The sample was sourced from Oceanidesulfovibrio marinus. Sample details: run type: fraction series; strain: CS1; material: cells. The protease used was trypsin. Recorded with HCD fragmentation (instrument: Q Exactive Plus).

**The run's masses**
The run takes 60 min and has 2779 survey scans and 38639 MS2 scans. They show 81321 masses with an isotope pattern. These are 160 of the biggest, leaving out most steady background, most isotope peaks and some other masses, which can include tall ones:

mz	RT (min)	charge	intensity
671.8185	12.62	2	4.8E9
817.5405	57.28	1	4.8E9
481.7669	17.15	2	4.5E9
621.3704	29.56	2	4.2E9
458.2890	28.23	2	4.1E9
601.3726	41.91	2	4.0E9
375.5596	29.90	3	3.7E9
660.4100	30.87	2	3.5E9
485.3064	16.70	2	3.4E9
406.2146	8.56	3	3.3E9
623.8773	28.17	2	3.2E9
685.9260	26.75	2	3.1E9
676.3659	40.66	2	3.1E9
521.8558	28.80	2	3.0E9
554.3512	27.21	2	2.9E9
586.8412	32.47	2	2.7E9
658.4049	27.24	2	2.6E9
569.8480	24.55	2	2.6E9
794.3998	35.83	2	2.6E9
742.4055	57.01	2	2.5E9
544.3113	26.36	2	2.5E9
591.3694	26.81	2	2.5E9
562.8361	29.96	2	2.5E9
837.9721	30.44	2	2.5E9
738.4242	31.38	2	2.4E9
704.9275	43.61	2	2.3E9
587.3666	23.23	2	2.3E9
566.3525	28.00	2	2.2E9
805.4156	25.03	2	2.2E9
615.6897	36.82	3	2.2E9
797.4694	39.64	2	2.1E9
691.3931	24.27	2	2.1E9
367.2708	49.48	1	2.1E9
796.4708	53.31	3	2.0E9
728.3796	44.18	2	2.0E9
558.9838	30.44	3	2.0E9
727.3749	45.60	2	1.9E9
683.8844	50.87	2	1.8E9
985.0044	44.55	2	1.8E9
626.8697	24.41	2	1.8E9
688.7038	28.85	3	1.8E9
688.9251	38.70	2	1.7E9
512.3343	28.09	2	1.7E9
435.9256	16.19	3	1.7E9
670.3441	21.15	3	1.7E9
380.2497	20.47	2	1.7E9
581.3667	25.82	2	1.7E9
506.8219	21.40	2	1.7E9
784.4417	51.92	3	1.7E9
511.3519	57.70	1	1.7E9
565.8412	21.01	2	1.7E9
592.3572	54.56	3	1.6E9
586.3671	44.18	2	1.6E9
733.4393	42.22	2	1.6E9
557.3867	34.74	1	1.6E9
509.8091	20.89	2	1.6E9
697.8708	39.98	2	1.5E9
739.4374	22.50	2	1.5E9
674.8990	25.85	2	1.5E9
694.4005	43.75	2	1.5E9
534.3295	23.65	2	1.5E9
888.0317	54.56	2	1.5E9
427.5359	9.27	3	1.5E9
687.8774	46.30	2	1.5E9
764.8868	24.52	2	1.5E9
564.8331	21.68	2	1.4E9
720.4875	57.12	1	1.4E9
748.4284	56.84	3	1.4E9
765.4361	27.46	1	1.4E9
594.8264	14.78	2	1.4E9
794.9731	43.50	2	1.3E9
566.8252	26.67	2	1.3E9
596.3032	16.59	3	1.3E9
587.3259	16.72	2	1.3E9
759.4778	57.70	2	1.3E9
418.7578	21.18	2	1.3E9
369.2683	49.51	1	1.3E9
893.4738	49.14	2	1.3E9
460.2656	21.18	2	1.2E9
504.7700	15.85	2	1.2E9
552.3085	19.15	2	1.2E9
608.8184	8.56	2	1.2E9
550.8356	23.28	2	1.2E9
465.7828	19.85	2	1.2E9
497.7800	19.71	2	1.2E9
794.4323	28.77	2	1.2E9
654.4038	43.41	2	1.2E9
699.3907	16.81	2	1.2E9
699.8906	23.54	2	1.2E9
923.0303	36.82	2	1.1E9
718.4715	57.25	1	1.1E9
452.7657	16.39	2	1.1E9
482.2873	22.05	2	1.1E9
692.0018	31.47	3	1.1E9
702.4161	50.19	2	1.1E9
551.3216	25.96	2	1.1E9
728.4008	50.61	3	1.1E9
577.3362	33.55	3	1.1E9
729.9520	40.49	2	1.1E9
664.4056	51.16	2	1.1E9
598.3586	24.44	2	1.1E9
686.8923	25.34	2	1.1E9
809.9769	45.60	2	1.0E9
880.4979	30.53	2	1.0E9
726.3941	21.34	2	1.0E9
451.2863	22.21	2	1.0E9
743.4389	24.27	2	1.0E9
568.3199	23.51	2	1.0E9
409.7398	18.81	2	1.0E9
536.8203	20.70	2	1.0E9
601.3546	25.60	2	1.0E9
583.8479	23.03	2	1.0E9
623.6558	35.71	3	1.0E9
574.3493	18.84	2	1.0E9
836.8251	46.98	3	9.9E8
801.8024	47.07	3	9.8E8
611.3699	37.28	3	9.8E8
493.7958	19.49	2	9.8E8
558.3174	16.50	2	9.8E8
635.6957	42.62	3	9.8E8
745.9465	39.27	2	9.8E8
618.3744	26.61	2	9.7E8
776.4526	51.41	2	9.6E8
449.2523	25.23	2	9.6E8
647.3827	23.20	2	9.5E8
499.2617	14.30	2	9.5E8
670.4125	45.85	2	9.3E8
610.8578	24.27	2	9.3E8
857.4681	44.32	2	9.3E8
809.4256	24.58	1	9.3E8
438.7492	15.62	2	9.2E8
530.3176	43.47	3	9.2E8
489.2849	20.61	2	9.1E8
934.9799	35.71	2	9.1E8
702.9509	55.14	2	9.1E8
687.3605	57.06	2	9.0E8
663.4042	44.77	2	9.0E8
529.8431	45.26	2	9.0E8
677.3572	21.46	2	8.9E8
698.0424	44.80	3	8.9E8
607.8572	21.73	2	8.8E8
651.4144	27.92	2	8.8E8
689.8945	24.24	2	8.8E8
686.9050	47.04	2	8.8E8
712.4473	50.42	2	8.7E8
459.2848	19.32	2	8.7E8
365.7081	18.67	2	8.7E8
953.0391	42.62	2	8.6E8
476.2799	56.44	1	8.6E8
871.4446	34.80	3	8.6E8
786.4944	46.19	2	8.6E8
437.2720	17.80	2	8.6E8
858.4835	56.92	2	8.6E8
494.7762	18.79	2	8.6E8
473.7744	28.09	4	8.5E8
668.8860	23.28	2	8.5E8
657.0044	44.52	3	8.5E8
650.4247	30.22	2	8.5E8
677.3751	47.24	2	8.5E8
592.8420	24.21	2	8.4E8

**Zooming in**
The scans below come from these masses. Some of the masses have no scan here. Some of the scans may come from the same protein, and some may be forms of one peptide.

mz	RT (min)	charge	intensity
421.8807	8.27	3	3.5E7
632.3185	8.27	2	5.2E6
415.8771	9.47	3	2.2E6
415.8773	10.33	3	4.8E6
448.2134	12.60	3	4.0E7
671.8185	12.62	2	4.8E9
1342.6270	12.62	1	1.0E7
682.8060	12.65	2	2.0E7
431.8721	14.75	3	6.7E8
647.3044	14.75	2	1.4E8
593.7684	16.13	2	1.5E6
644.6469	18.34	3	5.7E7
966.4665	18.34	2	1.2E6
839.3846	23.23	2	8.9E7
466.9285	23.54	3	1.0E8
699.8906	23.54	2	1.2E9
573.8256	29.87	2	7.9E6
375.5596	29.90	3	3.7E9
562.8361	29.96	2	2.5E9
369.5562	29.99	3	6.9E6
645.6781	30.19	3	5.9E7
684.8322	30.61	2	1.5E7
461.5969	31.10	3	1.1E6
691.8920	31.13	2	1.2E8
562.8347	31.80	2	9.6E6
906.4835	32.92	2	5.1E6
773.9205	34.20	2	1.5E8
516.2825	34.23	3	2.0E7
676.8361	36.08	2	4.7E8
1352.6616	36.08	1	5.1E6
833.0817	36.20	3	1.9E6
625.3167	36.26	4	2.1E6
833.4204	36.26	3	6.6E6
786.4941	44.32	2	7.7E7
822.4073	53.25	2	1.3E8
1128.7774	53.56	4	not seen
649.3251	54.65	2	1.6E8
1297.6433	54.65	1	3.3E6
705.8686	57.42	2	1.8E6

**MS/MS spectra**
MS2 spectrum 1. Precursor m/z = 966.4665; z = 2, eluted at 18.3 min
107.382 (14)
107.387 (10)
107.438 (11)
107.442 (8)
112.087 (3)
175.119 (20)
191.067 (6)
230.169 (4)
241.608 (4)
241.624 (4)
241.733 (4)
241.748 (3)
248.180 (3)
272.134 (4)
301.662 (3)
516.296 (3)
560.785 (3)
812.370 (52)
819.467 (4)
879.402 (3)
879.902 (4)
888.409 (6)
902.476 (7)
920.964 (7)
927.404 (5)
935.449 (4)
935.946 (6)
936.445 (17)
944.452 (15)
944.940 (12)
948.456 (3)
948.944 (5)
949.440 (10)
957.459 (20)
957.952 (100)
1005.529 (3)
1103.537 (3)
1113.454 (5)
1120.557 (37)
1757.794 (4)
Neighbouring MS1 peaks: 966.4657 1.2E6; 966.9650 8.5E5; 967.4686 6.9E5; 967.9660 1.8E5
Peaks accounted for: {"112.087": "imm R-NH3", "175.119": "y1", "230.169": "cleaved tag", "272.134": "y2-NH3", "516.296": "b3", "560.785": "b8++", "812.370": "y6", "819.467": "b5", "879.402": "b13++", "879.902": "b13++ isotope", "927.404": "y7", "957.459": "p-H2O++", "957.952": "p-NH3++", "1005.529": "b7", "1103.537": "b8-NH3", "1113.454": "y9", "1120.557": "b8", "1757.794": "b13"}
Shortlist:
* [+229.1629]-ATNFRGEDYC[+57.0215]VTNR 90%

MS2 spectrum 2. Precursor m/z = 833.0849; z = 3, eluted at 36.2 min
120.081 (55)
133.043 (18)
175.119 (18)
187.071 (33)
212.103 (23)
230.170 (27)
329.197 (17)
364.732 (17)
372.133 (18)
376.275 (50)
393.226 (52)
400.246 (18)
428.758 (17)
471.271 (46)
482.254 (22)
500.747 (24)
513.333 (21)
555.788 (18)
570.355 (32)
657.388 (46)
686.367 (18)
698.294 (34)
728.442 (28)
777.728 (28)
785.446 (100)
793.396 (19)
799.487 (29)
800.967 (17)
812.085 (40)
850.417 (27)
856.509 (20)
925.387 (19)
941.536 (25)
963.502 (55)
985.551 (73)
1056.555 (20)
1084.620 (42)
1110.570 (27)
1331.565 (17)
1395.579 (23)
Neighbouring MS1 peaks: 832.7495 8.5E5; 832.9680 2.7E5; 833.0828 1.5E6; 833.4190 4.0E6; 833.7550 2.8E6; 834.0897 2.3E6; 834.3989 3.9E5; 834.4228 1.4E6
Peaks accounted for: {"120.081": "imm F", "133.043": "imm C(cam)", "187.071": "int(AD)", "230.170": "cleaved tag", "329.197": "y4++", "376.275": "y1", "393.226": "y6++", "471.271": "y8++", "513.333": "y2", "555.788": "y10-NH3++", "570.355": "y3", "657.388": "y4", "785.446": "y6", "941.536": "y8", "1056.555": "y9", "1110.570": "y10-NH3"}
Shortlist:
* [+229.1629]-M[+15.9949]TTVNGLFTC[+57.0215]ADGVGASGHK[+229.1629] 70%

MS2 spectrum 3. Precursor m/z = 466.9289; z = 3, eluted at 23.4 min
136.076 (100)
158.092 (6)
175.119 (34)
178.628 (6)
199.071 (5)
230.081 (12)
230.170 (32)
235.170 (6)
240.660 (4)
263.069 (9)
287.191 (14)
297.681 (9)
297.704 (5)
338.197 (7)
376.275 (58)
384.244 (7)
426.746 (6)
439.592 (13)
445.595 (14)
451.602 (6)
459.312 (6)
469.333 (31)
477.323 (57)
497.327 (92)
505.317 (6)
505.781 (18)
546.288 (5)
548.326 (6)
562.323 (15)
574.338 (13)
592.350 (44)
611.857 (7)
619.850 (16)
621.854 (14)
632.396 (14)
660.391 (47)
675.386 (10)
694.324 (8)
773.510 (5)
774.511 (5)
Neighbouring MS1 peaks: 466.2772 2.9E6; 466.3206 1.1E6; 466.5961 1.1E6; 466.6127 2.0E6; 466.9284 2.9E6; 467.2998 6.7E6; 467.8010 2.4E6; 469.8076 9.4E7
Peaks accounted for: {"136.076": "imm Y", "230.170": "cleaved tag", "263.069": "int(M[+15.9949]D)", "287.191": "b1", "376.275": "y1", "384.244": "b2", "445.595": "p-CH4SO+++", "459.312": "y2-H2O", "469.333": "a3", "477.323": "y2", "497.327": "b3", "574.338": "y3-H2O", "592.350": "y3", "632.396": "a4", "660.391": "b4", "675.386": "y4-CH4SO"}
Shortlist:
* [+229.1629]-GPIYM[+15.9949]DTK[+229.1629] 99%

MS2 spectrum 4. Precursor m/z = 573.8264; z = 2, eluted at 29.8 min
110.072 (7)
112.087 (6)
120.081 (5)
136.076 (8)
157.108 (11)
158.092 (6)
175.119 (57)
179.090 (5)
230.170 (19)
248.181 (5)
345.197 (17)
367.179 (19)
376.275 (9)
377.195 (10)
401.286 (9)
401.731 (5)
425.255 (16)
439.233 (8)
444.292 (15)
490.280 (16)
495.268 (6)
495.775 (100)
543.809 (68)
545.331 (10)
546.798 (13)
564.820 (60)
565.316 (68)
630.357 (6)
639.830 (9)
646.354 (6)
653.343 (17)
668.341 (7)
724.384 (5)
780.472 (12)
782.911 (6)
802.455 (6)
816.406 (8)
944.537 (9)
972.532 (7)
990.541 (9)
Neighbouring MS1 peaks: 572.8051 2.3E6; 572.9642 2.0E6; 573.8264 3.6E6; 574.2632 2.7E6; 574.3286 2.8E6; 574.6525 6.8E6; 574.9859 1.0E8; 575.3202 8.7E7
Peaks accounted for: {"110.072": "imm H", "112.087": "imm R-NH3", "157.108": "y1-H2O", "158.092": "y1-NH3", "175.119": "y1", "230.170": "cleaved tag", "345.197": "b1", "401.286": "y3", "401.731": "y6++", "564.820": "p-H2O++", "565.316": "p-NH3++", "802.455": "y6", "944.537": "a6", "972.532": "b6"}
Shortlist:
* [+229.1629]-DLHELLR + a sodium ion in place of a proton (+21.982 Da) (site open) 50%
* [+229.1629]-DREISAAR 5%
More than one sequence is compatible with the scan.

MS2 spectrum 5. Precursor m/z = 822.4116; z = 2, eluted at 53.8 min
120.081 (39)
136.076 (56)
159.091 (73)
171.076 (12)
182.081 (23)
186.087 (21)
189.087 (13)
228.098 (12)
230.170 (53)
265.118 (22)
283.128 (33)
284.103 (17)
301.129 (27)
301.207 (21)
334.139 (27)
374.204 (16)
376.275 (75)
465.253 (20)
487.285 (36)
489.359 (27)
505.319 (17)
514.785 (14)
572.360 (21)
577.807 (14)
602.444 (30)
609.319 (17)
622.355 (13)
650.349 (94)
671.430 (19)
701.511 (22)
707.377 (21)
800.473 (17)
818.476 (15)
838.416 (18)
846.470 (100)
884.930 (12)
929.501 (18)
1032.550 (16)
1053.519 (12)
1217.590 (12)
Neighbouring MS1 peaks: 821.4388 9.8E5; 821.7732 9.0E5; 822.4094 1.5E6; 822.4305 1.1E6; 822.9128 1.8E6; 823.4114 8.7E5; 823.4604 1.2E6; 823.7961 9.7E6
Peaks accounted for: {"136.076": "imm Y", "159.091": "imm W", "171.076": "int(ST-H2O)", "182.081": "y1", "186.087": "int(NA)", "189.087": "int(ST)", "230.170": "cleaved tag", "265.118": "y2-H2O", "283.128": "y2", "301.129": "int(WN)", "301.207": "b1", "487.285": "b2", "622.355": "a3", "650.349": "b3", "818.476": "a5", "846.470": "b5", "1032.550": "b6"}
Shortlist:
* [+229.1629]-AWYPVWNAGSTY 99%

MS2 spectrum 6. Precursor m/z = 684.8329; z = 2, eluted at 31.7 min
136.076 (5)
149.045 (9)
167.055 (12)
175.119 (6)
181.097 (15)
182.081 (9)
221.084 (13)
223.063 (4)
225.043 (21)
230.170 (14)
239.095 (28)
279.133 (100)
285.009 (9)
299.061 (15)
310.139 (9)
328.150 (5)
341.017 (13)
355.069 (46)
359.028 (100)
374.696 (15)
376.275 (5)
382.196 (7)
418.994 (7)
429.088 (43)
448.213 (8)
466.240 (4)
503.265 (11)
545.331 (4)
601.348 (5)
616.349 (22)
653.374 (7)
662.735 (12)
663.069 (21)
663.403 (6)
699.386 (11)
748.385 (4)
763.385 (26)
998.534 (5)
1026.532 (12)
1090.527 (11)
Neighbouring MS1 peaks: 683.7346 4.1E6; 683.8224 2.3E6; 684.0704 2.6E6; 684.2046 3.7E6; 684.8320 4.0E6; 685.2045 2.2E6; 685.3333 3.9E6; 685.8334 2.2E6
Peaks accounted for: {"136.076": "imm Y", "182.081": "y1", "230.170": "cleaved tag", "279.133": "y2", "310.139": "int(PTE-H2O)", "328.150": "int(PTE)", "503.265": "b3", "616.349": "b4", "699.386": "b5-CH4SO", "763.385": "b5", "1026.532": "b8-CH4SO", "1090.527": "b8"}
Shortlist:
* [+229.1629]-GSEIM[+15.9949]PTEPY 99%

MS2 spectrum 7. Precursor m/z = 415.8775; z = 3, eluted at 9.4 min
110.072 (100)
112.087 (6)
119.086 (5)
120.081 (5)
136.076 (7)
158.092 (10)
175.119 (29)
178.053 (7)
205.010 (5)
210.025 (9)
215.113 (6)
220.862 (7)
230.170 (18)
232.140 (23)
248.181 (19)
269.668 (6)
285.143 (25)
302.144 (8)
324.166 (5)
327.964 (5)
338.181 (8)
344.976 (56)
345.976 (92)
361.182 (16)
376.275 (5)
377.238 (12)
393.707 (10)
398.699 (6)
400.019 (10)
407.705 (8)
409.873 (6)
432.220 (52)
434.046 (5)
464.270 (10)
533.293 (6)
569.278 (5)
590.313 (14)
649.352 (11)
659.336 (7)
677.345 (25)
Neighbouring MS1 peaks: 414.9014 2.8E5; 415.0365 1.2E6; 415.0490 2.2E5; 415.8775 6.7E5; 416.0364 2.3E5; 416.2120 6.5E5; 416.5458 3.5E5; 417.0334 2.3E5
Peaks accounted for: {"110.072": "imm H", "112.087": "imm R-NH3", "120.081": "imm F", "158.092": "y1-NH3", "175.119": "y1", "215.113": "y2-NH3", "230.170": "cleaved tag", "232.140": "y2", "285.143": "y5++", "361.182": "y3", "377.238": "b1", "398.699": "b6-H2O++", "407.705": "b6++", "409.873": "p-H2O+++", "432.220": "y4", "464.270": "b2", "533.293": "b3", "569.278": "y5", "590.313": "b4", "649.352": "a5", "659.336": "b5-H2O", "677.345": "b5"}
Shortlist:
* [+229.1629]-FSS[-18.0106]GSHAEGR 55%
* [+229.1629]-FSSGS[-18.0106]HAEGR 25%
The site of the modification is ambiguous.

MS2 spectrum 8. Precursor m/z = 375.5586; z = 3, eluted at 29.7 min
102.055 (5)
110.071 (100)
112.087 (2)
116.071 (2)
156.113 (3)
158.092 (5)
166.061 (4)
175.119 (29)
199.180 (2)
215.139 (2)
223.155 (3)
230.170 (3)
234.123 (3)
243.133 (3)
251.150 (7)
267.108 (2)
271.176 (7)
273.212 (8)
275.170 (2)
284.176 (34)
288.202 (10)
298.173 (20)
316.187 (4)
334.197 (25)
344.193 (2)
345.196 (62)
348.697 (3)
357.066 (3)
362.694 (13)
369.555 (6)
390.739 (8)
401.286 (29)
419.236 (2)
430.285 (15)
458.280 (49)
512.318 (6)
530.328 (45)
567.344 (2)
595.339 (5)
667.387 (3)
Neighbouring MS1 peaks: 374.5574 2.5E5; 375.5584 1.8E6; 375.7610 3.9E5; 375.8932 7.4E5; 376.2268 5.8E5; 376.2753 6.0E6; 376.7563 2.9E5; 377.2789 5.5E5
Peaks accounted for: {"102.055": "imm E", "110.071": "imm H", "112.087": "imm R-NH3", "158.092": "y1-NH3", "175.119": "y1", "215.139": "int(EL-CO)", "223.155": "int(LH-CO)", "230.170": "cleaved tag", "243.133": "int(EL)", "251.150": "int(LH)", "267.108": "int(HE)", "271.176": "y2-NH3", "288.202": "y2", "298.173": "b3++", "334.197": "y5++", "345.196": "b1", "362.694": "b4++", "369.555": "p-H2O+++", "390.739": "y6++", "401.286": "y3", "419.236": "b5++", "430.285": "a2", "458.280": "b2", "512.318": "y4-H2O", "530.328": "y4", "567.344": "a3", "595.339": "b3", "667.387": "y5"}
Shortlist:
* [+229.1629]-DLHELLR 99%

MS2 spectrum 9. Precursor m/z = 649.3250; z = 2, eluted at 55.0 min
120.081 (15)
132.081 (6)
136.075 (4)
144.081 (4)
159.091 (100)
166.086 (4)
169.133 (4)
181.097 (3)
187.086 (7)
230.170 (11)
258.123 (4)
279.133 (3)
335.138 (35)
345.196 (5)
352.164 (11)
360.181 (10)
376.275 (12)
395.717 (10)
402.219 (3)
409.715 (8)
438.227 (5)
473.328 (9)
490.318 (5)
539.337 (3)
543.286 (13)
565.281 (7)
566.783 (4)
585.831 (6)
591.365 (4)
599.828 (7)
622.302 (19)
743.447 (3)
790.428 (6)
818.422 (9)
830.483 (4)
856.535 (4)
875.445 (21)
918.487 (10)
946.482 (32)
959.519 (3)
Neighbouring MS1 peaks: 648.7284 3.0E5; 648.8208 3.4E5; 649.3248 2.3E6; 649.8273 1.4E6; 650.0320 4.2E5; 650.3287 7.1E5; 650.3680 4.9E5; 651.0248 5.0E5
Peaks accounted for: {"120.081": "imm F", "136.075": "imm Y", "159.091": "imm W", "166.086": "y1", "230.170": "cleaved tag", "258.123": "int(AW)", "345.196": "b1", "352.164": "y2", "402.219": "b2", "565.281": "b3", "622.302": "b4", "790.428": "a6", "818.422": "b6", "875.445": "b7", "918.487": "a8", "946.482": "b8"}
Shortlist:
* [+229.1629]-DGYGPVGAWF 99%

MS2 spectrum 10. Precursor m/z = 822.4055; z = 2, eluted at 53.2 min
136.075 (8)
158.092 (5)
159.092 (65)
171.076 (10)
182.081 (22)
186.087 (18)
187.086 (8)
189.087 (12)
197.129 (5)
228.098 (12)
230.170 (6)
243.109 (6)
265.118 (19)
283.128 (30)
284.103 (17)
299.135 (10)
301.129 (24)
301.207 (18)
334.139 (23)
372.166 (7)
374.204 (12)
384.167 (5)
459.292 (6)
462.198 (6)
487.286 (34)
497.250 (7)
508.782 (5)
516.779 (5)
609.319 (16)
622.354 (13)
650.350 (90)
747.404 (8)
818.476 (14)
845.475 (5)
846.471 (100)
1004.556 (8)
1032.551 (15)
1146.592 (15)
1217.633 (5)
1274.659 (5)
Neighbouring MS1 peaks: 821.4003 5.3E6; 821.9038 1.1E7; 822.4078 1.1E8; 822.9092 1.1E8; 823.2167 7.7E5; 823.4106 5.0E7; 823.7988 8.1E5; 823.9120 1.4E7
The same precursor as scan 5. Recurring here: that scan's b1, b2, b3, b5, b6, y1 and y2.
Peaks accounted for: {"136.075": "imm Y", "158.092": "int(NA-CO)", "159.092": "imm W", "171.076": "int(ST-H2O)", "182.081": "y1", "186.087": "int(NA)", "189.087": "int(ST)", "197.129": "int(PV)", "230.170": "cleaved tag", "243.109": "int(NAG)", "265.118": "y2-H2O", "283.128": "y2", "301.129": "int(WN)", "301.207": "b1", "372.166": "int(WNA)", "459.292": "a2", "487.286": "b2", "497.250": "int(PVWN)", "622.354": "a3", "650.350": "b3", "747.404": "b4", "818.476": "a5", "846.471": "b5", "1004.556": "a6", "1032.551": "b6", "1146.592": "b7", "1217.633": "b8", "1274.659": "b9"}
Shortlist:
* [+229.1629]-AWYPVWNAGSTY 99%

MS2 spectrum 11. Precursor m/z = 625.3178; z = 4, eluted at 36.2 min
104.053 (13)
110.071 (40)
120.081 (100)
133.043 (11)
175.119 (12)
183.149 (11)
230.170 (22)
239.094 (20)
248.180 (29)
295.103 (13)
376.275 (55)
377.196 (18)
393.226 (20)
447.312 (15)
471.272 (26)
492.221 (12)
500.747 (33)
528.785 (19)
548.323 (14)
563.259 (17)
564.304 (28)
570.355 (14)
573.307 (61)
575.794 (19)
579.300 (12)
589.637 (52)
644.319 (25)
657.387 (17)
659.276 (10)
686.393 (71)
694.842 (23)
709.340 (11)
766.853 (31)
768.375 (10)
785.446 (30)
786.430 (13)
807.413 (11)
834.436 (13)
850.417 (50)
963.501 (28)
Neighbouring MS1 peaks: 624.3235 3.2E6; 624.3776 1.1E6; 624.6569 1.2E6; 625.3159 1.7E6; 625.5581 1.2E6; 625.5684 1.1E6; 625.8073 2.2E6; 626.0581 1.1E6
Peaks accounted for: {"104.053": "imm M", "110.071": "imm H", "120.081": "imm F", "133.043": "imm C(cam)", "230.170": "cleaved tag", "376.275": "y1", "393.226": "y6++", "471.272": "y8++", "528.785": "y9++", "564.304": "y10++", "570.355": "y3", "579.300": "b3", "644.319": "y11++", "657.387": "y4", "694.842": "y12++", "768.375": "y13++", "785.446": "y6", "850.417": "b6", "963.501": "b7"}
Shortlist:
* [+229.1629]-M[+15.9949]TTVN[+0.9840]GLFTC[+57.0215]ADGVGASGHK[+229.1629] 95%

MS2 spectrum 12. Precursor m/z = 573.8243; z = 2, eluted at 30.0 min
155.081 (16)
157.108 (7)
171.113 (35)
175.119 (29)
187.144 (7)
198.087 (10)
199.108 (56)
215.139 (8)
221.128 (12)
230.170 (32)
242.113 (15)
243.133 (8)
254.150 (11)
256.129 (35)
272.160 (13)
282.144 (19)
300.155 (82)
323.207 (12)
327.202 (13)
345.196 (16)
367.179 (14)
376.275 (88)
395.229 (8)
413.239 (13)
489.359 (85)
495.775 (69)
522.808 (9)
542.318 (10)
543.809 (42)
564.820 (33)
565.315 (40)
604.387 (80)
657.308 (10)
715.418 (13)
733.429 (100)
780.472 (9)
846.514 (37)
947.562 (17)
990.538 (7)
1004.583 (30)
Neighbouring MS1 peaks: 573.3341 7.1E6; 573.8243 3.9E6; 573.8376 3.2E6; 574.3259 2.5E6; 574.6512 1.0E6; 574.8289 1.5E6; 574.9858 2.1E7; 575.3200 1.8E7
Peaks accounted for: -
Shortlist: not identified

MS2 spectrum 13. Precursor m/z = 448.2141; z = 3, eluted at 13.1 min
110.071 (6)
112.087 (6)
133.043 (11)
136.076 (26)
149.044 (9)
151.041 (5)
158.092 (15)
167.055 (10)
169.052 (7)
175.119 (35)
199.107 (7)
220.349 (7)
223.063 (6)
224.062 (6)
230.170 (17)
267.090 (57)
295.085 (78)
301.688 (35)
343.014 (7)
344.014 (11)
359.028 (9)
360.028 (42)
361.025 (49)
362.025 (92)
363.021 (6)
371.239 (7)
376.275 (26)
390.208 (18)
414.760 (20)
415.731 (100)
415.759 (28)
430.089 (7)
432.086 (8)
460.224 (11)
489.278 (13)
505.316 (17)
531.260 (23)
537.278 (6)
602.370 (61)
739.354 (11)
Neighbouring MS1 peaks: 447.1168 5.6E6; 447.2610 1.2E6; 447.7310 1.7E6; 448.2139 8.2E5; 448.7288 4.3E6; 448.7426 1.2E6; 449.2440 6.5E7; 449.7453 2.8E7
Peaks accounted for: {"112.087": "imm R-NH3", "133.043": "imm C(cam)", "136.076": "imm Y", "158.092": "y1-NH3", "175.119": "y1", "230.170": "cleaved tag", "390.208": "y3", "489.278": "y4", "531.260": "b3"}
Shortlist:
* [+229.1629]-GEDYC[+57.0215]VTNR 90%

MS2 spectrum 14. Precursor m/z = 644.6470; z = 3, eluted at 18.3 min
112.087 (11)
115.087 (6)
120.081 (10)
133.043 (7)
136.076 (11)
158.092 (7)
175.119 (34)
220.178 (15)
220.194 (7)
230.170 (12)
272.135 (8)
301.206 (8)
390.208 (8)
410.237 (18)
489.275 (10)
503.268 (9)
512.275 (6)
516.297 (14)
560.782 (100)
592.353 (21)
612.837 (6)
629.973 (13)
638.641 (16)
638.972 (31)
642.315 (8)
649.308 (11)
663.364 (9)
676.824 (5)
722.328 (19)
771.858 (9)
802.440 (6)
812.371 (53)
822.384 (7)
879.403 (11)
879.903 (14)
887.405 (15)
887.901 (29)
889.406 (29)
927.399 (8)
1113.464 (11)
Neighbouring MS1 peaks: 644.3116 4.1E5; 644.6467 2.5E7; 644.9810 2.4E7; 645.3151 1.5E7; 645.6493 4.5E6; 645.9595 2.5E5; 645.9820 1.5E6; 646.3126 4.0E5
The same neutral mass as scan 1, in a different charge state and at about the same time. Recurring here: scan 1's b3, b8++, b13++, y1, y6, y7 and y9.
Peaks accounted for: {"112.087": "imm R-NH3", "120.081": "imm F", "133.043": "imm C(cam)", "136.076": "imm Y", "158.092": "y1-NH3", "175.119": "y1", "230.170": "cleaved tag", "272.135": "y2-NH3", "301.206": "b1", "390.208": "y3", "410.237": "b5++", "489.275": "y4", "503.268": "b7++", "516.297": "b3", "560.782": "b8++", "638.641": "p-H2O+++", "638.972": "p-NH3+++", "642.315": "b9++", "649.308": "y5", "663.364": "b4", "722.328": "b10++", "771.858": "b11++", "802.440": "b5-NH3", "812.371": "y6", "822.384": "b12++", "879.403": "b13++", "879.903": "b13++ isotope", "927.399": "y7", "1113.464": "y9"}
Shortlist:
* [+229.1629]-ATNFRGEDYC[+57.0215]VTNR 99%

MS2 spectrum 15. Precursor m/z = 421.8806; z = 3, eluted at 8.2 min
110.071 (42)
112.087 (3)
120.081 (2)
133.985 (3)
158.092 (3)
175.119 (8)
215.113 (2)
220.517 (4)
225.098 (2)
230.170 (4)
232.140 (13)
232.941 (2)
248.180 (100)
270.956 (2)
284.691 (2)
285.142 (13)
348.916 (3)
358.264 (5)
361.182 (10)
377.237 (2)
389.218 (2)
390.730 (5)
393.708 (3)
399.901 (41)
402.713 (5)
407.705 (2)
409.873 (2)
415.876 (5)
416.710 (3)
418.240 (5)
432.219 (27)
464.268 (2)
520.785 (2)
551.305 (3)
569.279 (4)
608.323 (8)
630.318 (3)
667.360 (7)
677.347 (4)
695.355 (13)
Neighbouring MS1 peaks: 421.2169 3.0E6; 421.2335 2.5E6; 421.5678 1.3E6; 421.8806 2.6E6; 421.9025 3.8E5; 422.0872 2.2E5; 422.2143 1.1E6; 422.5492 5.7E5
Peaks accounted for: {"110.071": "imm H", "112.087": "imm R-NH3", "120.081": "imm F", "158.092": "y1-NH3", "175.119": "y1", "215.113": "y2-NH3", "225.098": "int(SH)", "230.170": "cleaved tag", "232.140": "y2", "285.142": "y5++", "361.182": "y3", "377.237": "b1", "407.705": "b6-H2O++", "415.876": "p-H2O+++", "416.710": "b6++", "432.219": "y4", "464.268": "b2", "551.305": "b3", "569.279": "y5", "608.323": "b4", "667.360": "a5", "677.347": "b5-H2O", "695.355": "b5"}
Shortlist:
* [+229.1629]-FSSGSHAEGR 99%

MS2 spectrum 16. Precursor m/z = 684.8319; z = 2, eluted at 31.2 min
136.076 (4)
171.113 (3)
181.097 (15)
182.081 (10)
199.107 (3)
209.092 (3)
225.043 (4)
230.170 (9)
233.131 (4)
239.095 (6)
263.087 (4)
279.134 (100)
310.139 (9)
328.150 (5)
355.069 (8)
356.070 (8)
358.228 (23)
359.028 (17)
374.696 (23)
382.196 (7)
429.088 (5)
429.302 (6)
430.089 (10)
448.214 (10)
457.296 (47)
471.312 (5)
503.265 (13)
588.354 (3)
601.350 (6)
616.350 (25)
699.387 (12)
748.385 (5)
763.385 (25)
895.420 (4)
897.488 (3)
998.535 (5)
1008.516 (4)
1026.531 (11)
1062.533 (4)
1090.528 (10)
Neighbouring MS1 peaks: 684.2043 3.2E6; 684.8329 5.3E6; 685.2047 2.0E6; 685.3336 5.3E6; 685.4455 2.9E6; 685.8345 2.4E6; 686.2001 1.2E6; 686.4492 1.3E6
Same precursor as scan 6. Shared peaks include scan 6's b3, b4, b5, b8, y1 and y2.
Peaks accounted for: {"136.076": "imm Y", "182.081": "y1", "230.170": "cleaved tag", "279.134": "y2", "310.139": "int(PTE-H2O)", "328.150": "int(PTE)", "503.265": "b3", "588.354": "a4", "616.350": "b4", "699.387": "b5-CH4SO", "763.385": "b5", "897.488": "b7-CH4SO", "1026.531": "b8-CH4SO", "1062.533": "a8", "1090.528": "b8"}
Shortlist:
* [+229.1629]-GSEIM[+15.9949]PTEPY 99%

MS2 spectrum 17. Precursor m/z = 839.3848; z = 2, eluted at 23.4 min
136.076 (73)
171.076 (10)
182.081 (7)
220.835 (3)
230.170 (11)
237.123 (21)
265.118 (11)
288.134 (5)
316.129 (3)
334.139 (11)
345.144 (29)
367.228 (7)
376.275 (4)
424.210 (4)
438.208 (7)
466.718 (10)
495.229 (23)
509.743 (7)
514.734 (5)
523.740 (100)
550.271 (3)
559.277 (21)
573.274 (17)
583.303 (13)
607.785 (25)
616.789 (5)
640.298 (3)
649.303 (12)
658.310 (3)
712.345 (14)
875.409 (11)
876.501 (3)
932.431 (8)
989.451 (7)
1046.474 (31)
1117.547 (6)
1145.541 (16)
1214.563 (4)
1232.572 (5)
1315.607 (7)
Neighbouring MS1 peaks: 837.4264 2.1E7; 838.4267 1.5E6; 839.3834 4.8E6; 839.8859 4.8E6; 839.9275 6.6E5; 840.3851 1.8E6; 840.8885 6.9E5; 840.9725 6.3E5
Peaks accounted for: {"136.076": "imm Y", "182.081": "y1", "230.170": "cleaved tag", "237.123": "int(TY-CO)", "265.118": "int(TY)", "345.144": "y2", "367.228": "b1", "466.718": "b6++", "495.229": "b7++", "514.734": "b8-H2O++", "523.740": "b8++", "573.274": "b9++", "583.303": "b3", "607.785": "b10-H2O++", "616.789": "b10++", "658.310": "b11-H2O++", "712.345": "b4", "875.409": "b5", "932.431": "b6", "989.451": "b7", "1046.474": "b8", "1117.547": "a9", "1145.541": "b9", "1214.563": "b10-H2O", "1232.572": "b10", "1315.607": "b11-H2O"}
Shortlist:
* [+229.1629]-HTDEYGGGVSTYY 99%

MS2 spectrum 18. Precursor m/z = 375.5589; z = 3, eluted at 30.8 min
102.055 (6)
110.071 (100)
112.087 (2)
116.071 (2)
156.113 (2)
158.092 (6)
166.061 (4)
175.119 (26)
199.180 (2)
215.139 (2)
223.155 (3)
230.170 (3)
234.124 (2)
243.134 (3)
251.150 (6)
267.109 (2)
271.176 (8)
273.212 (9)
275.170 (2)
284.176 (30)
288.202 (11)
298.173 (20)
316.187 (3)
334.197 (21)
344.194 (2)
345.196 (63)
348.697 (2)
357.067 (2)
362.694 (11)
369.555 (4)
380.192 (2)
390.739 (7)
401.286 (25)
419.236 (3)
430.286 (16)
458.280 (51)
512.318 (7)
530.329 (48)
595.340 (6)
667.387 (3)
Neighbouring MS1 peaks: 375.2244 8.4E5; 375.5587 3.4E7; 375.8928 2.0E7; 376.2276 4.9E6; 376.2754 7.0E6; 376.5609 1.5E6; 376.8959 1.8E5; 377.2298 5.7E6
Same precursor as scan 8. Recurring here: scan 8's b5++, y1, y2, y3, y4, y5, y5++ and y6++.
Peaks accounted for: {"102.055": "imm E", "110.071": "imm H", "112.087": "imm R-NH3", "158.092": "y1-NH3", "175.119": "y1", "215.139": "int(EL-CO)", "223.155": "int(LH-CO)", "230.170": "cleaved tag", "243.134": "int(EL)", "251.150": "int(LH)", "267.109": "int(HE)", "271.176": "y2-NH3", "288.202": "y2", "298.173": "b3++", "334.197": "y5++", "345.196": "b1", "362.694": "b4++", "369.555": "p-H2O+++", "380.192": "int(LHE)", "390.739": "y6++", "401.286": "y3", "419.236": "b5++", "430.286": "a2", "458.280": "b2", "512.318": "y4-H2O", "530.329": "y4", "595.340": "b3", "667.387": "y5"}
Shortlist:
* [+229.1629]-DLHELLR 99%

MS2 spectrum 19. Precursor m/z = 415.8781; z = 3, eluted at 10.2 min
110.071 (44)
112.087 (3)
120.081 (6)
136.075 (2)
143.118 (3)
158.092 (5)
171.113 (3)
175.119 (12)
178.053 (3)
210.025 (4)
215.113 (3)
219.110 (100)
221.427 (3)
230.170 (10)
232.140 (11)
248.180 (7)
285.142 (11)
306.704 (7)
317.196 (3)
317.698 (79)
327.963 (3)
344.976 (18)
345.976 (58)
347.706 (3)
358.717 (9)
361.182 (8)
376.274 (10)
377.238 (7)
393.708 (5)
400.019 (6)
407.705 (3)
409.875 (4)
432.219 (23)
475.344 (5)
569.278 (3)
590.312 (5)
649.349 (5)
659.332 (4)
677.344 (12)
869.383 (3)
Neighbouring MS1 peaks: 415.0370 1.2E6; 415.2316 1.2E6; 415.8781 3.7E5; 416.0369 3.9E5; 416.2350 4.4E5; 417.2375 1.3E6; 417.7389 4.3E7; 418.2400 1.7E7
Peaks accounted for: {"110.071": "imm H", "112.087": "imm R-NH3", "120.081": "imm F", "158.092": "y1-NH3", "175.119": "y1", "215.113": "y2-NH3", "230.170": "cleaved tag", "232.140": "y2", "285.142": "y5++", "361.182": "y3", "377.238": "b1", "407.705": "b6++", "409.875": "p-H2O+++", "432.219": "y4", "569.278": "y5", "590.312": "b4", "649.349": "a5", "659.332": "b5-H2O", "677.344": "b5", "869.383": "y9"}
Shortlist:
* [+229.1629]-FS[-18.0106]SGSHAEGR 35%
* [+229.1629]-FSS[-18.0106]GSHAEGR 35%
* [+229.1629]-FSSGS[-18.0106]HAEGR 15%
The site of the modification is ambiguous.

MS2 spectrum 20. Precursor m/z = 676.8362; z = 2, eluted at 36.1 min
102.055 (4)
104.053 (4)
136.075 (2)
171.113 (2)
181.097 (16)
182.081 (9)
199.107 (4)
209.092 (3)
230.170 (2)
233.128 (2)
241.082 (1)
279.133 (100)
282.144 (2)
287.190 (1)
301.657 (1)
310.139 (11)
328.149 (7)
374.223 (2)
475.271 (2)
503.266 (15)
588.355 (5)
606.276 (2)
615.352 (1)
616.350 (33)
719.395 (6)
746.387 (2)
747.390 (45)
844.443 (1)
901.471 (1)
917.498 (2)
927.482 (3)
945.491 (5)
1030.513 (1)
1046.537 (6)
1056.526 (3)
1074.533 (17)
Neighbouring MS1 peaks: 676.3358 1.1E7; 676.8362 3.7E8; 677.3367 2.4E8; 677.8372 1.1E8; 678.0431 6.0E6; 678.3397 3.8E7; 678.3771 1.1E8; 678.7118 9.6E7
Compared with scan 16, this peptide measures about 15.99 Da lighter. Shared peaks include that scan's b3, b4, y1 and y2. Shifted by that mass: scan 16's b5 to 747.390, b8 to 1074.533.
Peaks accounted for: {"102.055": "imm E", "104.053": "imm M", "136.075": "imm Y", "171.113": "int(PT-CO)", "181.097": "int(PT-H2O)", "182.081": "y1", "199.107": "int(PT)", "230.170": "cleaved tag", "279.133": "y2", "287.190": "b1", "310.139": "int(PTE-H2O)", "328.149": "int(PTE)", "374.223": "b2", "475.271": "a3", "503.266": "b3", "588.355": "a4", "606.276": "y5", "616.350": "b4", "719.395": "a5", "747.390": "b5", "844.443": "b6", "917.498": "a7", "927.482": "b7-H2O", "945.491": "b7", "1046.537": "a8", "1056.526": "b8-H2O", "1074.533": "b8"}
Shortlist:
* [+229.1629]-GSEIMPTEPY 99%

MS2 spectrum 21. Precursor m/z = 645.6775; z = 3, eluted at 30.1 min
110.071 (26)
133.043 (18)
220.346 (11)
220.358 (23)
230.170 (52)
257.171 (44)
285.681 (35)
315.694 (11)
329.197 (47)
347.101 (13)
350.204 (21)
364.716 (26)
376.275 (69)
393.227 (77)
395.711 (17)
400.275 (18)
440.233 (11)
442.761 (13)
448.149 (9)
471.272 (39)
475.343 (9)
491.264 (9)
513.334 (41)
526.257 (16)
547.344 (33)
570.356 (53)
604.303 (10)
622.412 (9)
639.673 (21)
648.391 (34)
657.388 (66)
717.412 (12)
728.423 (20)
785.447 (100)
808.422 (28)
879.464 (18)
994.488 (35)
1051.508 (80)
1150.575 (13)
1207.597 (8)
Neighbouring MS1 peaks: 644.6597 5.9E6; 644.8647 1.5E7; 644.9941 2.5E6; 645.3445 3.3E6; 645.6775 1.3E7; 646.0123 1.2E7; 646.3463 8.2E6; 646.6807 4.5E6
Compared with scan 11, the neutral mass is about 563.23 Da lighter. The peaks in common include scan 11's y1, y3, y4, y6, y6++ and y8++. Moved by the same mass: scan 11's b7 to 400.275 (b2 here).
Peaks accounted for: {"110.071": "imm H", "133.043": "imm C(cam)", "230.170": "cleaved tag", "257.171": "y2++", "285.681": "y3++", "329.197": "y4++", "347.101": "int(C[+57.0215]AD)", "364.716": "y5++", "376.275": "y1", "393.227": "y6++", "400.275": "b2", "442.761": "y7++", "448.149": "int(TC[+57.0215]AD)", "471.272": "y8++", "513.334": "y2", "547.344": "b3", "570.356": "y3", "639.673": "p-H2O+++", "648.391": "b4", "657.388": "y4", "728.423": "y5", "785.447": "y6", "808.422": "b5", "879.464": "b6", "994.488": "b7", "1051.508": "b8", "1150.575": "b9", "1207.597": "b10"}
Shortlist:
* [+229.1629]-GLFTC[+57.0215]ADGVGASGHK[+229.1629] 99%

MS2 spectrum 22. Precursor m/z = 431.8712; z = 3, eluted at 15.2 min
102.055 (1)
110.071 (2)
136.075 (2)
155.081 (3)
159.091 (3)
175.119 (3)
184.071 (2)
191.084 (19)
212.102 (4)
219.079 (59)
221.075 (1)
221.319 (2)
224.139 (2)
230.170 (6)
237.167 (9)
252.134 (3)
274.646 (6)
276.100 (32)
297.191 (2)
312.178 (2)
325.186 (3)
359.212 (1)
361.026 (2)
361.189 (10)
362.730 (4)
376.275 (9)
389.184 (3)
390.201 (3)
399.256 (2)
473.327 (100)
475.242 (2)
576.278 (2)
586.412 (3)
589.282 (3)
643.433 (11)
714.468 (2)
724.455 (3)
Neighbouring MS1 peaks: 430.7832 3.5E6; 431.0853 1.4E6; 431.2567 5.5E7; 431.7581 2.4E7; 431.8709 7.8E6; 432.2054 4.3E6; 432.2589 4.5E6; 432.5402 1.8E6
Peaks accounted for: {"102.055": "imm E", "110.071": "imm H", "136.075": "imm Y", "159.091": "imm W", "175.119": "y1", "230.170": "cleaved tag", "312.178": "y2", "390.201": "b1", "475.242": "y3", "576.278": "b2", "589.282": "y4"}
Shortlist:
* [+229.1629]-C[+57.0215]WENYHR 90%

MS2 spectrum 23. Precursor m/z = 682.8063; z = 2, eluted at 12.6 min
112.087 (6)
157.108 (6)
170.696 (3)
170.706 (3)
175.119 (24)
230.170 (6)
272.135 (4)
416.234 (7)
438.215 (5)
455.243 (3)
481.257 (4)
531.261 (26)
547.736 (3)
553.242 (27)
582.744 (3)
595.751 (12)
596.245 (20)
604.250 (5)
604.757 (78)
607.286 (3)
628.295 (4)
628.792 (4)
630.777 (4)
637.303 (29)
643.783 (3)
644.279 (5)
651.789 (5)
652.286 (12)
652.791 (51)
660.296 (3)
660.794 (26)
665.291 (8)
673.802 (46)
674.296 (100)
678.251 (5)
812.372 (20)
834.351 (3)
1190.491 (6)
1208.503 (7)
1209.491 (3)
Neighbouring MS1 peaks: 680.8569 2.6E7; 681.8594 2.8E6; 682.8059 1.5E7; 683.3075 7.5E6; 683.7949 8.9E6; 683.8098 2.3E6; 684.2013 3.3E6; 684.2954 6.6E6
Peaks accounted for: -
Shortlist: no confident match

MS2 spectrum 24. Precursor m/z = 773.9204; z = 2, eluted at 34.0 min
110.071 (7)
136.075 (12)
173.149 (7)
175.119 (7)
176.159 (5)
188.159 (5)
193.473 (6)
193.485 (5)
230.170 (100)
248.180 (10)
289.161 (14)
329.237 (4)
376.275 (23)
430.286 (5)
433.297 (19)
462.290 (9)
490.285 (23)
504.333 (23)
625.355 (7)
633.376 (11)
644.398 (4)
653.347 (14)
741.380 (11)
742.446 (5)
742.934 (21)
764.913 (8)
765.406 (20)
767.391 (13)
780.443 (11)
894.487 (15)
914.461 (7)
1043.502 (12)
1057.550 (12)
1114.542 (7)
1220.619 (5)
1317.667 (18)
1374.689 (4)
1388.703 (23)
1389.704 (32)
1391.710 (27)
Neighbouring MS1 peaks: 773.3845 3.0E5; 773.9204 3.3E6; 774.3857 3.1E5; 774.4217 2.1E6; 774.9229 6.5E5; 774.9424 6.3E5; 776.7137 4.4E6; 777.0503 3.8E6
Peaks accounted for: {"136.075": "imm Y", "230.170": "cleaved tag", "376.275": "y1", "433.297": "y2", "462.290": "a2", "490.285": "b2", "504.333": "y3", "625.355": "a3", "633.376": "y4", "653.347": "b3", "764.913": "p-H2O++", "765.406": "p-NH3++", "767.391": "b4", "780.443": "y5", "894.487": "y6", "914.461": "b5", "1043.502": "b6", "1057.550": "y7", "1114.542": "b7", "1220.619": "y8"}
Shortlist:
* [+229.1629]-PYYNFEAGK[+229.1629] 99%

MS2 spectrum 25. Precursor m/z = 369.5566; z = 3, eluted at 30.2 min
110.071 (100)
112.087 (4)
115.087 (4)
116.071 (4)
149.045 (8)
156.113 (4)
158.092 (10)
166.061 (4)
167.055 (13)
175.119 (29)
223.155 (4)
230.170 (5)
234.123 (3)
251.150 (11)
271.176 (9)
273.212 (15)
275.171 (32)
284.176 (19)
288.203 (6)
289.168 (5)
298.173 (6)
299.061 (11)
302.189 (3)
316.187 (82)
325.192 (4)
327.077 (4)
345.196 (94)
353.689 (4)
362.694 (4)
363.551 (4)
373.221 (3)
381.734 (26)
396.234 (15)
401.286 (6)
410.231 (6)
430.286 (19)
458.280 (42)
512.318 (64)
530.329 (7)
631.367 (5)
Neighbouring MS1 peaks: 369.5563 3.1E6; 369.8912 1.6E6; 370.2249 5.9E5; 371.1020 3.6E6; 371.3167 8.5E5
Relative to scan 8, the neutral mass is about 18.01 Da lighter. Shared peaks include that scan's b1, b2, b3++, y1, y2 and y3. Shifted by that mass, divided by the ion's charge: that scan's b4++ to 353.689, b5++ to 410.231, y4 to 512.318, y5++ to 325.192, y6++ to 381.734.
Peaks accounted for: {"110.071": "imm H", "112.087": "imm R-NH3", "158.092": "y1-NH3", "175.119": "y1", "223.155": "int(LH-CO)", "230.170": "cleaved tag", "251.150": "int(LH)", "271.176": "y2-NH3", "288.203": "y2", "289.168": "b3-H2O++", "298.173": "b3++", "316.187": "y5-H2O++", "325.192": "y5++", "345.196": "b1", "353.689": "b4++", "363.551": "p-H2O+++", "373.221": "y6-NH3++", "381.734": "y6++", "401.286": "y3", "410.231": "b5++", "430.286": "a2", "458.280": "b2", "512.318": "y4", "631.367": "y5-H2O"}
Shortlist:
* [+229.1629]-DLHE[-18.0106]LLR 90%

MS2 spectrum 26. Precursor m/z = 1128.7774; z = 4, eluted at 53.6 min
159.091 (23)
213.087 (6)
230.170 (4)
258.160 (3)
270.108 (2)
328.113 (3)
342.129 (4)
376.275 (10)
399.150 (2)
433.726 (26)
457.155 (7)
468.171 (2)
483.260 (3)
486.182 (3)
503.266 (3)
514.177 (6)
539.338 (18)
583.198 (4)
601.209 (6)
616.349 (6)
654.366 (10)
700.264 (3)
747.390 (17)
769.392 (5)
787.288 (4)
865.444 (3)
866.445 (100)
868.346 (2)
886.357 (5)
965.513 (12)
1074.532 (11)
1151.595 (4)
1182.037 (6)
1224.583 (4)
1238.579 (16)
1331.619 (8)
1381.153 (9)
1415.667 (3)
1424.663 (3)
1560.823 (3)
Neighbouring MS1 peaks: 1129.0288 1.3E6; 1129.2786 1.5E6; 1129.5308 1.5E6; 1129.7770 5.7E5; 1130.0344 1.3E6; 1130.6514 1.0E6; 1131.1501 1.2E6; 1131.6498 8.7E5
Relative to scan 20, this peptide measures about 3159.42 Da heavier. Shared peaks include that scan's b3, b4, b5 and b8.
Peaks accounted for: {"159.091": "imm W", "213.087": "int(PD)", "230.170": "cleaved tag", "270.108": "int(GPD)", "328.113": "int(PDD)", "342.129": "int(PDE)", "376.275": "y1", "399.150": "int(GPDE)", "433.726": "y5++", "457.155": "int(PDED)", "483.260": "y6++", "503.266": "b3", "539.338": "y2", "616.349": "b4", "654.366": "y3", "747.390": "b5", "769.392": "y4", "866.445": "y5", "965.513": "y6", "1074.532": "b8", "1151.595": "y7", "1182.037": "b20++", "1238.579": "b21++", "1331.619": "b22++", "1381.153": "b23++", "1415.667": "b24-H2O++", "1424.663": "b24++", "1560.823": "b12"}
Shortlist:
* [+229.1629]-GSEIMPTEPYLLGSHSGC[+57.0215]C[+57.0215]GIWVSGPDEDWVPDDYK[+229.1629] 90%

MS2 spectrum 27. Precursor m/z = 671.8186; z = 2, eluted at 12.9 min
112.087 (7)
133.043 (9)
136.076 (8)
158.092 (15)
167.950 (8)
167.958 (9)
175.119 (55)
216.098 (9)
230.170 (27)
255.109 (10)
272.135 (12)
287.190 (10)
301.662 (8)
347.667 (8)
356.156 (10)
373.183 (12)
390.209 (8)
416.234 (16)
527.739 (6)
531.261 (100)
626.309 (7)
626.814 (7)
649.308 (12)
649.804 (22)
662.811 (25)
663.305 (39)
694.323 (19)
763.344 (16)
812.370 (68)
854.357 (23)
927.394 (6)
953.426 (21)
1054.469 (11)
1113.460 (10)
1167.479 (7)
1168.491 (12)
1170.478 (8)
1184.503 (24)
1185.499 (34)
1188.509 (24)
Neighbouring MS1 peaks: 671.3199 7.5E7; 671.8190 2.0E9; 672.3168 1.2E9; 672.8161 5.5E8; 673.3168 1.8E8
The same neutral mass as scan 13, at another charge and at about the same time. Shared peaks include that scan's b3, y1 and y3.
Peaks accounted for: {"112.087": "imm R-NH3", "133.043": "imm C(cam)", "136.076": "imm Y", "158.092": "y1-NH3", "175.119": "y1", "216.098": "int(TN)", "230.170": "cleaved tag", "272.135": "y2-NH3", "287.190": "b1", "373.183": "y3-NH3", "390.209": "y3", "416.234": "b2", "531.261": "b3", "649.308": "y5", "662.811": "p-H2O++", "663.305": "p-NH3++", "694.323": "b4", "812.370": "y6", "854.357": "b5", "927.394": "y7", "953.426": "b6", "1054.469": "b7"}
Shortlist:
* [+229.1629]-GEDYC[+57.0215]VTNR 99%

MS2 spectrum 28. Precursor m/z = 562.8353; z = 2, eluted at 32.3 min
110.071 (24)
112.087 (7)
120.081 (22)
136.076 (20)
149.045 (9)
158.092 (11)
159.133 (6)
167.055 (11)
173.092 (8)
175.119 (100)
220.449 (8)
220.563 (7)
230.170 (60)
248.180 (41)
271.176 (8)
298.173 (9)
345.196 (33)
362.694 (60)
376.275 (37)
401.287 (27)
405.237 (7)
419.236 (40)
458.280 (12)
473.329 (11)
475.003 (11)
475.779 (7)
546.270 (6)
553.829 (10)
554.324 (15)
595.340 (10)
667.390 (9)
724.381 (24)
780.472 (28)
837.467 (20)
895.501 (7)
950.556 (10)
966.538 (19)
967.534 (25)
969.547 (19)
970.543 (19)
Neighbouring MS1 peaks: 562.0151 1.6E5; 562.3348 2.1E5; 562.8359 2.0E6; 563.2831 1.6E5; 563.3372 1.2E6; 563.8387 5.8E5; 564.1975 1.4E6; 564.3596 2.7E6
Same neutral mass as scan 18, in a different charge state, but 2 min later. Shared peaks include scan 18's b1, b2, b3, b4++, b5++, y1, y3 and y5.
Peaks accounted for: {"110.071": "imm H", "112.087": "imm R-NH3", "158.092": "y1-NH3", "175.119": "y1", "230.170": "cleaved tag", "271.176": "y2-NH3", "345.196": "b1", "362.694": "b4++", "401.287": "y3", "419.236": "b5++", "458.280": "b2", "475.779": "b6++", "553.829": "p-H2O++", "554.324": "p-NH3++", "595.340": "b3", "667.390": "y5", "724.381": "b4", "780.472": "y6", "837.467": "b5", "950.556": "b6"}
Shortlist:
* [+229.1629]-DLHELLR 99%

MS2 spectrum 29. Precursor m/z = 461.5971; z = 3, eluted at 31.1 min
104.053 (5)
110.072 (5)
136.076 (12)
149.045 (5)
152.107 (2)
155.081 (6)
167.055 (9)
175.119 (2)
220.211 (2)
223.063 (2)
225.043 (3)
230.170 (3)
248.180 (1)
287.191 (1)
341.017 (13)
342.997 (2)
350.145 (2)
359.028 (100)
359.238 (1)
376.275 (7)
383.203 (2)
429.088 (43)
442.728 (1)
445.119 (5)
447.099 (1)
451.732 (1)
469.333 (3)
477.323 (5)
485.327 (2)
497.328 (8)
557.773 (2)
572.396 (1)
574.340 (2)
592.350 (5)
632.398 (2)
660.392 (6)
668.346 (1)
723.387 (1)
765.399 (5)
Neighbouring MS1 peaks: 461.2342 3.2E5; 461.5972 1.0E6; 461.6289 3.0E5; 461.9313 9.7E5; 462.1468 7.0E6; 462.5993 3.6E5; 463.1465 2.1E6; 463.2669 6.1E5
Against scan 3, the neutral mass is about 16.00 Da lighter. Shared peaks include that scan's b1, b3, b4, y1, y2 and y3.
Peaks accounted for: {"104.053": "imm M", "136.076": "imm Y", "230.170": "cleaved tag", "287.191": "b1", "376.275": "y1", "469.333": "a3", "477.323": "y2", "497.328": "b3", "574.340": "y3-H2O", "592.350": "y3", "632.398": "a4", "660.392": "b4", "723.387": "y4"}
Shortlist:
* [+229.1629]-GPIYMDTK[+229.1629] 99%

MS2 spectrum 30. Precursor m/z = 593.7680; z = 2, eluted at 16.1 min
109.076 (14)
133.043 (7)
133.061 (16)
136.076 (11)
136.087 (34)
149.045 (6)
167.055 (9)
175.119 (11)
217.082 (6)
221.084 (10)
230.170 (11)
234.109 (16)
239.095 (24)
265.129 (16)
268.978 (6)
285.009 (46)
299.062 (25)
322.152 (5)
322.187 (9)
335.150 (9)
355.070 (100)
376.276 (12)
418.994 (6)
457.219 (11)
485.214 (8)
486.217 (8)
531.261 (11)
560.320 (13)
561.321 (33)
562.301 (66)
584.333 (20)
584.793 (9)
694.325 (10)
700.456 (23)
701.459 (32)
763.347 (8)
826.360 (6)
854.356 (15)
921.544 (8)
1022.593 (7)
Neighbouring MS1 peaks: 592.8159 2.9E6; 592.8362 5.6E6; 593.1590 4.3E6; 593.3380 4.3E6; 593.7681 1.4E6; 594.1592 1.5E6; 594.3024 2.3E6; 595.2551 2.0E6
Relative to scan 27, this peptide measures about 156.10 Da lighter. Recurring here: that scan's b3, b4 and b5. Moved by the same mass: scan 27's y3 to 234.109 (y2 here).
Peaks accounted for: {"133.043": "imm C(cam)", "133.061": "y1", "136.076": "imm Y", "217.082": "y2-NH3", "230.170": "cleaved tag", "234.109": "y2", "531.261": "b3", "694.325": "b4", "826.360": "a5", "854.356": "b5"}
Shortlist:
* [+229.1629]-GEDYC[+57.0215]VTN 85%

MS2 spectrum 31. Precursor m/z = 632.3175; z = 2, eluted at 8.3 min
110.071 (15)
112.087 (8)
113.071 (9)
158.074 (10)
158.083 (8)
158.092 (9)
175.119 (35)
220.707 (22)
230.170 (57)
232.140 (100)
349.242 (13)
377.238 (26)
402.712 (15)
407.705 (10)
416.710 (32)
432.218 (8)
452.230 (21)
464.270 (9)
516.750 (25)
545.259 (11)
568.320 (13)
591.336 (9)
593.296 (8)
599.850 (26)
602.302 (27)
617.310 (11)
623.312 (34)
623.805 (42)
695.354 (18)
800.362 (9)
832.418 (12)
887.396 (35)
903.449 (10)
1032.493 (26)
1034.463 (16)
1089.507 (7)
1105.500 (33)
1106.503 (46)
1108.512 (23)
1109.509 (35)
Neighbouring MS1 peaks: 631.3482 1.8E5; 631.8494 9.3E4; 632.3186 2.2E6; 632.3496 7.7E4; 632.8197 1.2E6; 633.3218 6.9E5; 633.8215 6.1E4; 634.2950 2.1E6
Same neutral mass as scan 15, at another charge and at about the same time. Shared peaks include that scan's b1, b2, b5, b6++, y1, y2 and y4.
Peaks accounted for: {"110.071": "imm H", "112.087": "imm R-NH3", "158.092": "y1-NH3", "175.119": "y1", "230.170": "cleaved tag", "232.140": "y2", "349.242": "a1", "377.238": "b1", "407.705": "b6-H2O++", "416.710": "b6++", "432.218": "y4", "452.230": "b7++", "464.270": "b2", "516.750": "b8++", "545.259": "b9++", "623.312": "p-H2O++", "623.805": "p-NH3++", "695.354": "b5", "800.362": "y8", "832.418": "b6", "887.396": "y9", "903.449": "b7", "1032.493": "b8", "1089.507": "b9"}
Shortlist:
* [+229.1629]-FSSGSHAEGR 99%

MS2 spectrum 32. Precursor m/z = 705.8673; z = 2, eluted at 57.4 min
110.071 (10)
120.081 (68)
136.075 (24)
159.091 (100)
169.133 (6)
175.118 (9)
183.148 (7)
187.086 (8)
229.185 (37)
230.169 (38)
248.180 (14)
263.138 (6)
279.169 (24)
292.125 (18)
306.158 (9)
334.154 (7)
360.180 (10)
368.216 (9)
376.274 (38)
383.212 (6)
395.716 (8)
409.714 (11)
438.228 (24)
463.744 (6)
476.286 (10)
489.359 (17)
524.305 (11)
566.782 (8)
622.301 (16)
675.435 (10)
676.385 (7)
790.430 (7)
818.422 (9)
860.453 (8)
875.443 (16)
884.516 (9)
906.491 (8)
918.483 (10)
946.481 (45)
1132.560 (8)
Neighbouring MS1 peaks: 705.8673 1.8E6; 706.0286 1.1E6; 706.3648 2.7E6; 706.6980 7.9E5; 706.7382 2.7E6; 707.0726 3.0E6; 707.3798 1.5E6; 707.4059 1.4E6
Compared with scan 9, this peptide measures about 113.08 Da heavier. Recurring here: scan 9's b4, b6, b7 and b8. Moved by the same mass: scan 9's y1 to 279.169 (y2 here).
Peaks accounted for: {"120.081": "imm F", "136.075": "imm Y", "159.091": "imm W", "230.169": "cleaved tag", "279.169": "y2", "306.158": "int(WF-CO)", "334.154": "int(WF)", "622.301": "b4", "790.430": "a6", "818.422": "b6", "875.443": "b7", "918.483": "a8", "946.481": "b8", "1132.560": "b9"}
Shortlist:
* [+229.1629]-DGYGPVGAWFL 99%

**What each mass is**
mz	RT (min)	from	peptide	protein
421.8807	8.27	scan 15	[+229.1629]-FSSGSHAEGR	Adenylyl-sulfate reductase subunit alpha (A0A6P1ZPA3)
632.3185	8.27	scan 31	[+229.1629]-FSSGSHAEGR	Adenylyl-sulfate reductase subunit alpha (A0A6P1ZPA3)
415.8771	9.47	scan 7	[+229.1629]-FSS[-18.0106]GSHAEGR (site uncertain)	Adenylyl-sulfate reductase subunit alpha (A0A6P1ZPA3)
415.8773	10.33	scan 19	[+229.1629]-FS[-18.0106]SGSHAEGR (site uncertain)	Adenylyl-sulfate reductase subunit alpha (A0A6P1ZPA3)
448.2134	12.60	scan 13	[+229.1629]-GEDYC[+57.0215]VTNR	Adenylyl-sulfate reductase subunit alpha (A0A6P1ZPA3)
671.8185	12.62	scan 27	[+229.1629]-GEDYC[+57.0215]VTNR	Adenylyl-sulfate reductase subunit alpha (A0A6P1ZPA3)
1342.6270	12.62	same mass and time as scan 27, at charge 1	[+229.1629]-GEDYC[+57.0215]VTNR	Adenylyl-sulfate reductase subunit alpha (A0A6P1ZPA3)
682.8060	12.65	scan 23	unlabelled	-
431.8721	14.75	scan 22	[+229.1629]-C[+57.0215]WENYHR	Adenylyl-sulfate reductase subunit alpha (A0A6P1ZPA3)
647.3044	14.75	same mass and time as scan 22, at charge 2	[+229.1629]-C[+57.0215]WENYHR	Adenylyl-sulfate reductase subunit alpha (A0A6P1ZPA3)
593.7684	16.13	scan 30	[+229.1629]-GEDYC[+57.0215]VTN	Adenylyl-sulfate reductase subunit alpha (A0A6P1ZPA3)
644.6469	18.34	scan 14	[+229.1629]-ATNFRGEDYC[+57.0215]VTNR	Adenylyl-sulfate reductase subunit alpha (A0A6P1ZPA3)
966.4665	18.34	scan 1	[+229.1629]-ATNFRGEDYC[+57.0215]VTNR	Adenylyl-sulfate reductase subunit alpha (A0A6P1ZPA3)
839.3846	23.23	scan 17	[+229.1629]-HTDEYGGGVSTYY	Adenylyl-sulfate reductase subunit alpha (A0A6P1ZPA3)
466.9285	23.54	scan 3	[+229.1629]-GPIYM[+15.9949]DTK[+229.1629]	Adenylyl-sulfate reductase subunit alpha (A0A6P1ZPA3)
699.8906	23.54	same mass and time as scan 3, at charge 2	[+229.1629]-GPIYM[+15.9949]DTK[+229.1629]	Adenylyl-sulfate reductase subunit alpha (A0A6P1ZPA3)
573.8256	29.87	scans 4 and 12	[+229.1629]-DLHELLR with a sodium ion in place of a proton (+21.982 Da) (unlocalised) (uncertain)	Adenylyl-sulfate reductase subunit alpha (A0A6P1ZPA3), if the peptide is right
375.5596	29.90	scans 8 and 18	[+229.1629]-DLHELLR	Adenylyl-sulfate reductase subunit alpha (A0A6P1ZPA3)
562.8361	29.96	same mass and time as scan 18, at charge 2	[+229.1629]-DLHELLR	Adenylyl-sulfate reductase subunit alpha (A0A6P1ZPA3)
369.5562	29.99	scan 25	[+229.1629]-DLHE[-18.0106]LLR	Adenylyl-sulfate reductase subunit alpha (A0A6P1ZPA3)
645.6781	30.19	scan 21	[+229.1629]-GLFTC[+57.0215]ADGVGASGHK[+229.1629]	Adenylyl-sulfate reductase subunit alpha (A0A6P1ZPA3)
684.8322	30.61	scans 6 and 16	[+229.1629]-GSEIM[+15.9949]PTEPY	Adenylyl-sulfate reductase subunit alpha (A0A6P1ZPA3)
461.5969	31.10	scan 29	[+229.1629]-GPIYMDTK[+229.1629]	Adenylyl-sulfate reductase subunit alpha (A0A6P1ZPA3)
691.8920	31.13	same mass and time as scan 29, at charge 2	[+229.1629]-GPIYMDTK[+229.1629]	Adenylyl-sulfate reductase subunit alpha (A0A6P1ZPA3)
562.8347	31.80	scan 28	[+229.1629]-DLHELLR	Adenylyl-sulfate reductase subunit alpha (A0A6P1ZPA3)
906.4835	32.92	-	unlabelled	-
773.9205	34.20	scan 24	[+229.1629]-PYYNFEAGK[+229.1629]	Adenylyl-sulfate reductase subunit alpha (A0A6P1ZPA3)
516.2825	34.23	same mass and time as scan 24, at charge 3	[+229.1629]-PYYNFEAGK[+229.1629]	Adenylyl-sulfate reductase subunit alpha (A0A6P1ZPA3)
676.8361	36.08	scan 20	[+229.1629]-GSEIMPTEPY	Adenylyl-sulfate reductase subunit alpha (A0A6P1ZPA3)
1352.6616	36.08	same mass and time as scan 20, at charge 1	[+229.1629]-GSEIMPTEPY	Adenylyl-sulfate reductase subunit alpha (A0A6P1ZPA3)
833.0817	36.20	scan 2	[+229.1629]-M[+15.9949]TTVNGLFTC[+57.0215]ADGVGASGHK[+229.1629] (uncertain)	Adenylyl-sulfate reductase subunit alpha (A0A6P1ZPA3), if the peptide is right
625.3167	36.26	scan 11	[+229.1629]-M[+15.9949]TTVN[+0.9840]GLFTC[+57.0215]ADGVGASGHK[+229.1629]	Adenylyl-sulfate reductase subunit alpha (A0A6P1ZPA3)
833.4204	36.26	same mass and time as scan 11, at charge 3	[+229.1629]-M[+15.9949]TTVN[+0.9840]GLFTC[+57.0215]ADGVGASGHK[+229.1629]	Adenylyl-sulfate reductase subunit alpha (A0A6P1ZPA3)
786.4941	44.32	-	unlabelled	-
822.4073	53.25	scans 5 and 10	[+229.1629]-AWYPVWNAGSTY	Adenylyl-sulfate reductase subunit alpha (A0A6P1ZPA3)
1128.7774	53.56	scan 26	[+229.1629]-GSEIMPTEPYLLGSHSGC[+57.0215]C[+57.0215]GIWVSGPDEDWVPDDYK[+229.1629]	Adenylyl-sulfate reductase subunit alpha (A0A6P1ZPA3)
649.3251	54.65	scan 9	[+229.1629]-DGYGPVGAWF	Adenylyl-sulfate reductase subunit alpha (A0A6P1ZPA3)
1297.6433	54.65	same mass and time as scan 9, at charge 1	[+229.1629]-DGYGPVGAWF	Adenylyl-sulfate reductase subunit alpha (A0A6P1ZPA3)
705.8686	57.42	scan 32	[+229.1629]-DGYGPVGAWFL	Adenylyl-sulfate reductase subunit alpha (A0A6P1ZPA3)

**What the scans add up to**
- Scans 1, 3, 5, 6, 7, 8, 9, 10, 11, 13, 14, 15, 16, 17, 18, 19, 20, 21, 22, 24, 25, 26, 27, 28, 29, 30, 31 and 32: 16 peptides of Adenylyl-sulfate reductase subunit alpha (DQK91_00230, A0A6P1ZPA3). These scans cover residues 250-261, 285-295, 301-314, 349-356, 404-439, 451-480, 514-522, 547-559 and 587-600 of its 664 residues. Scans 2 and 4 may belong here too.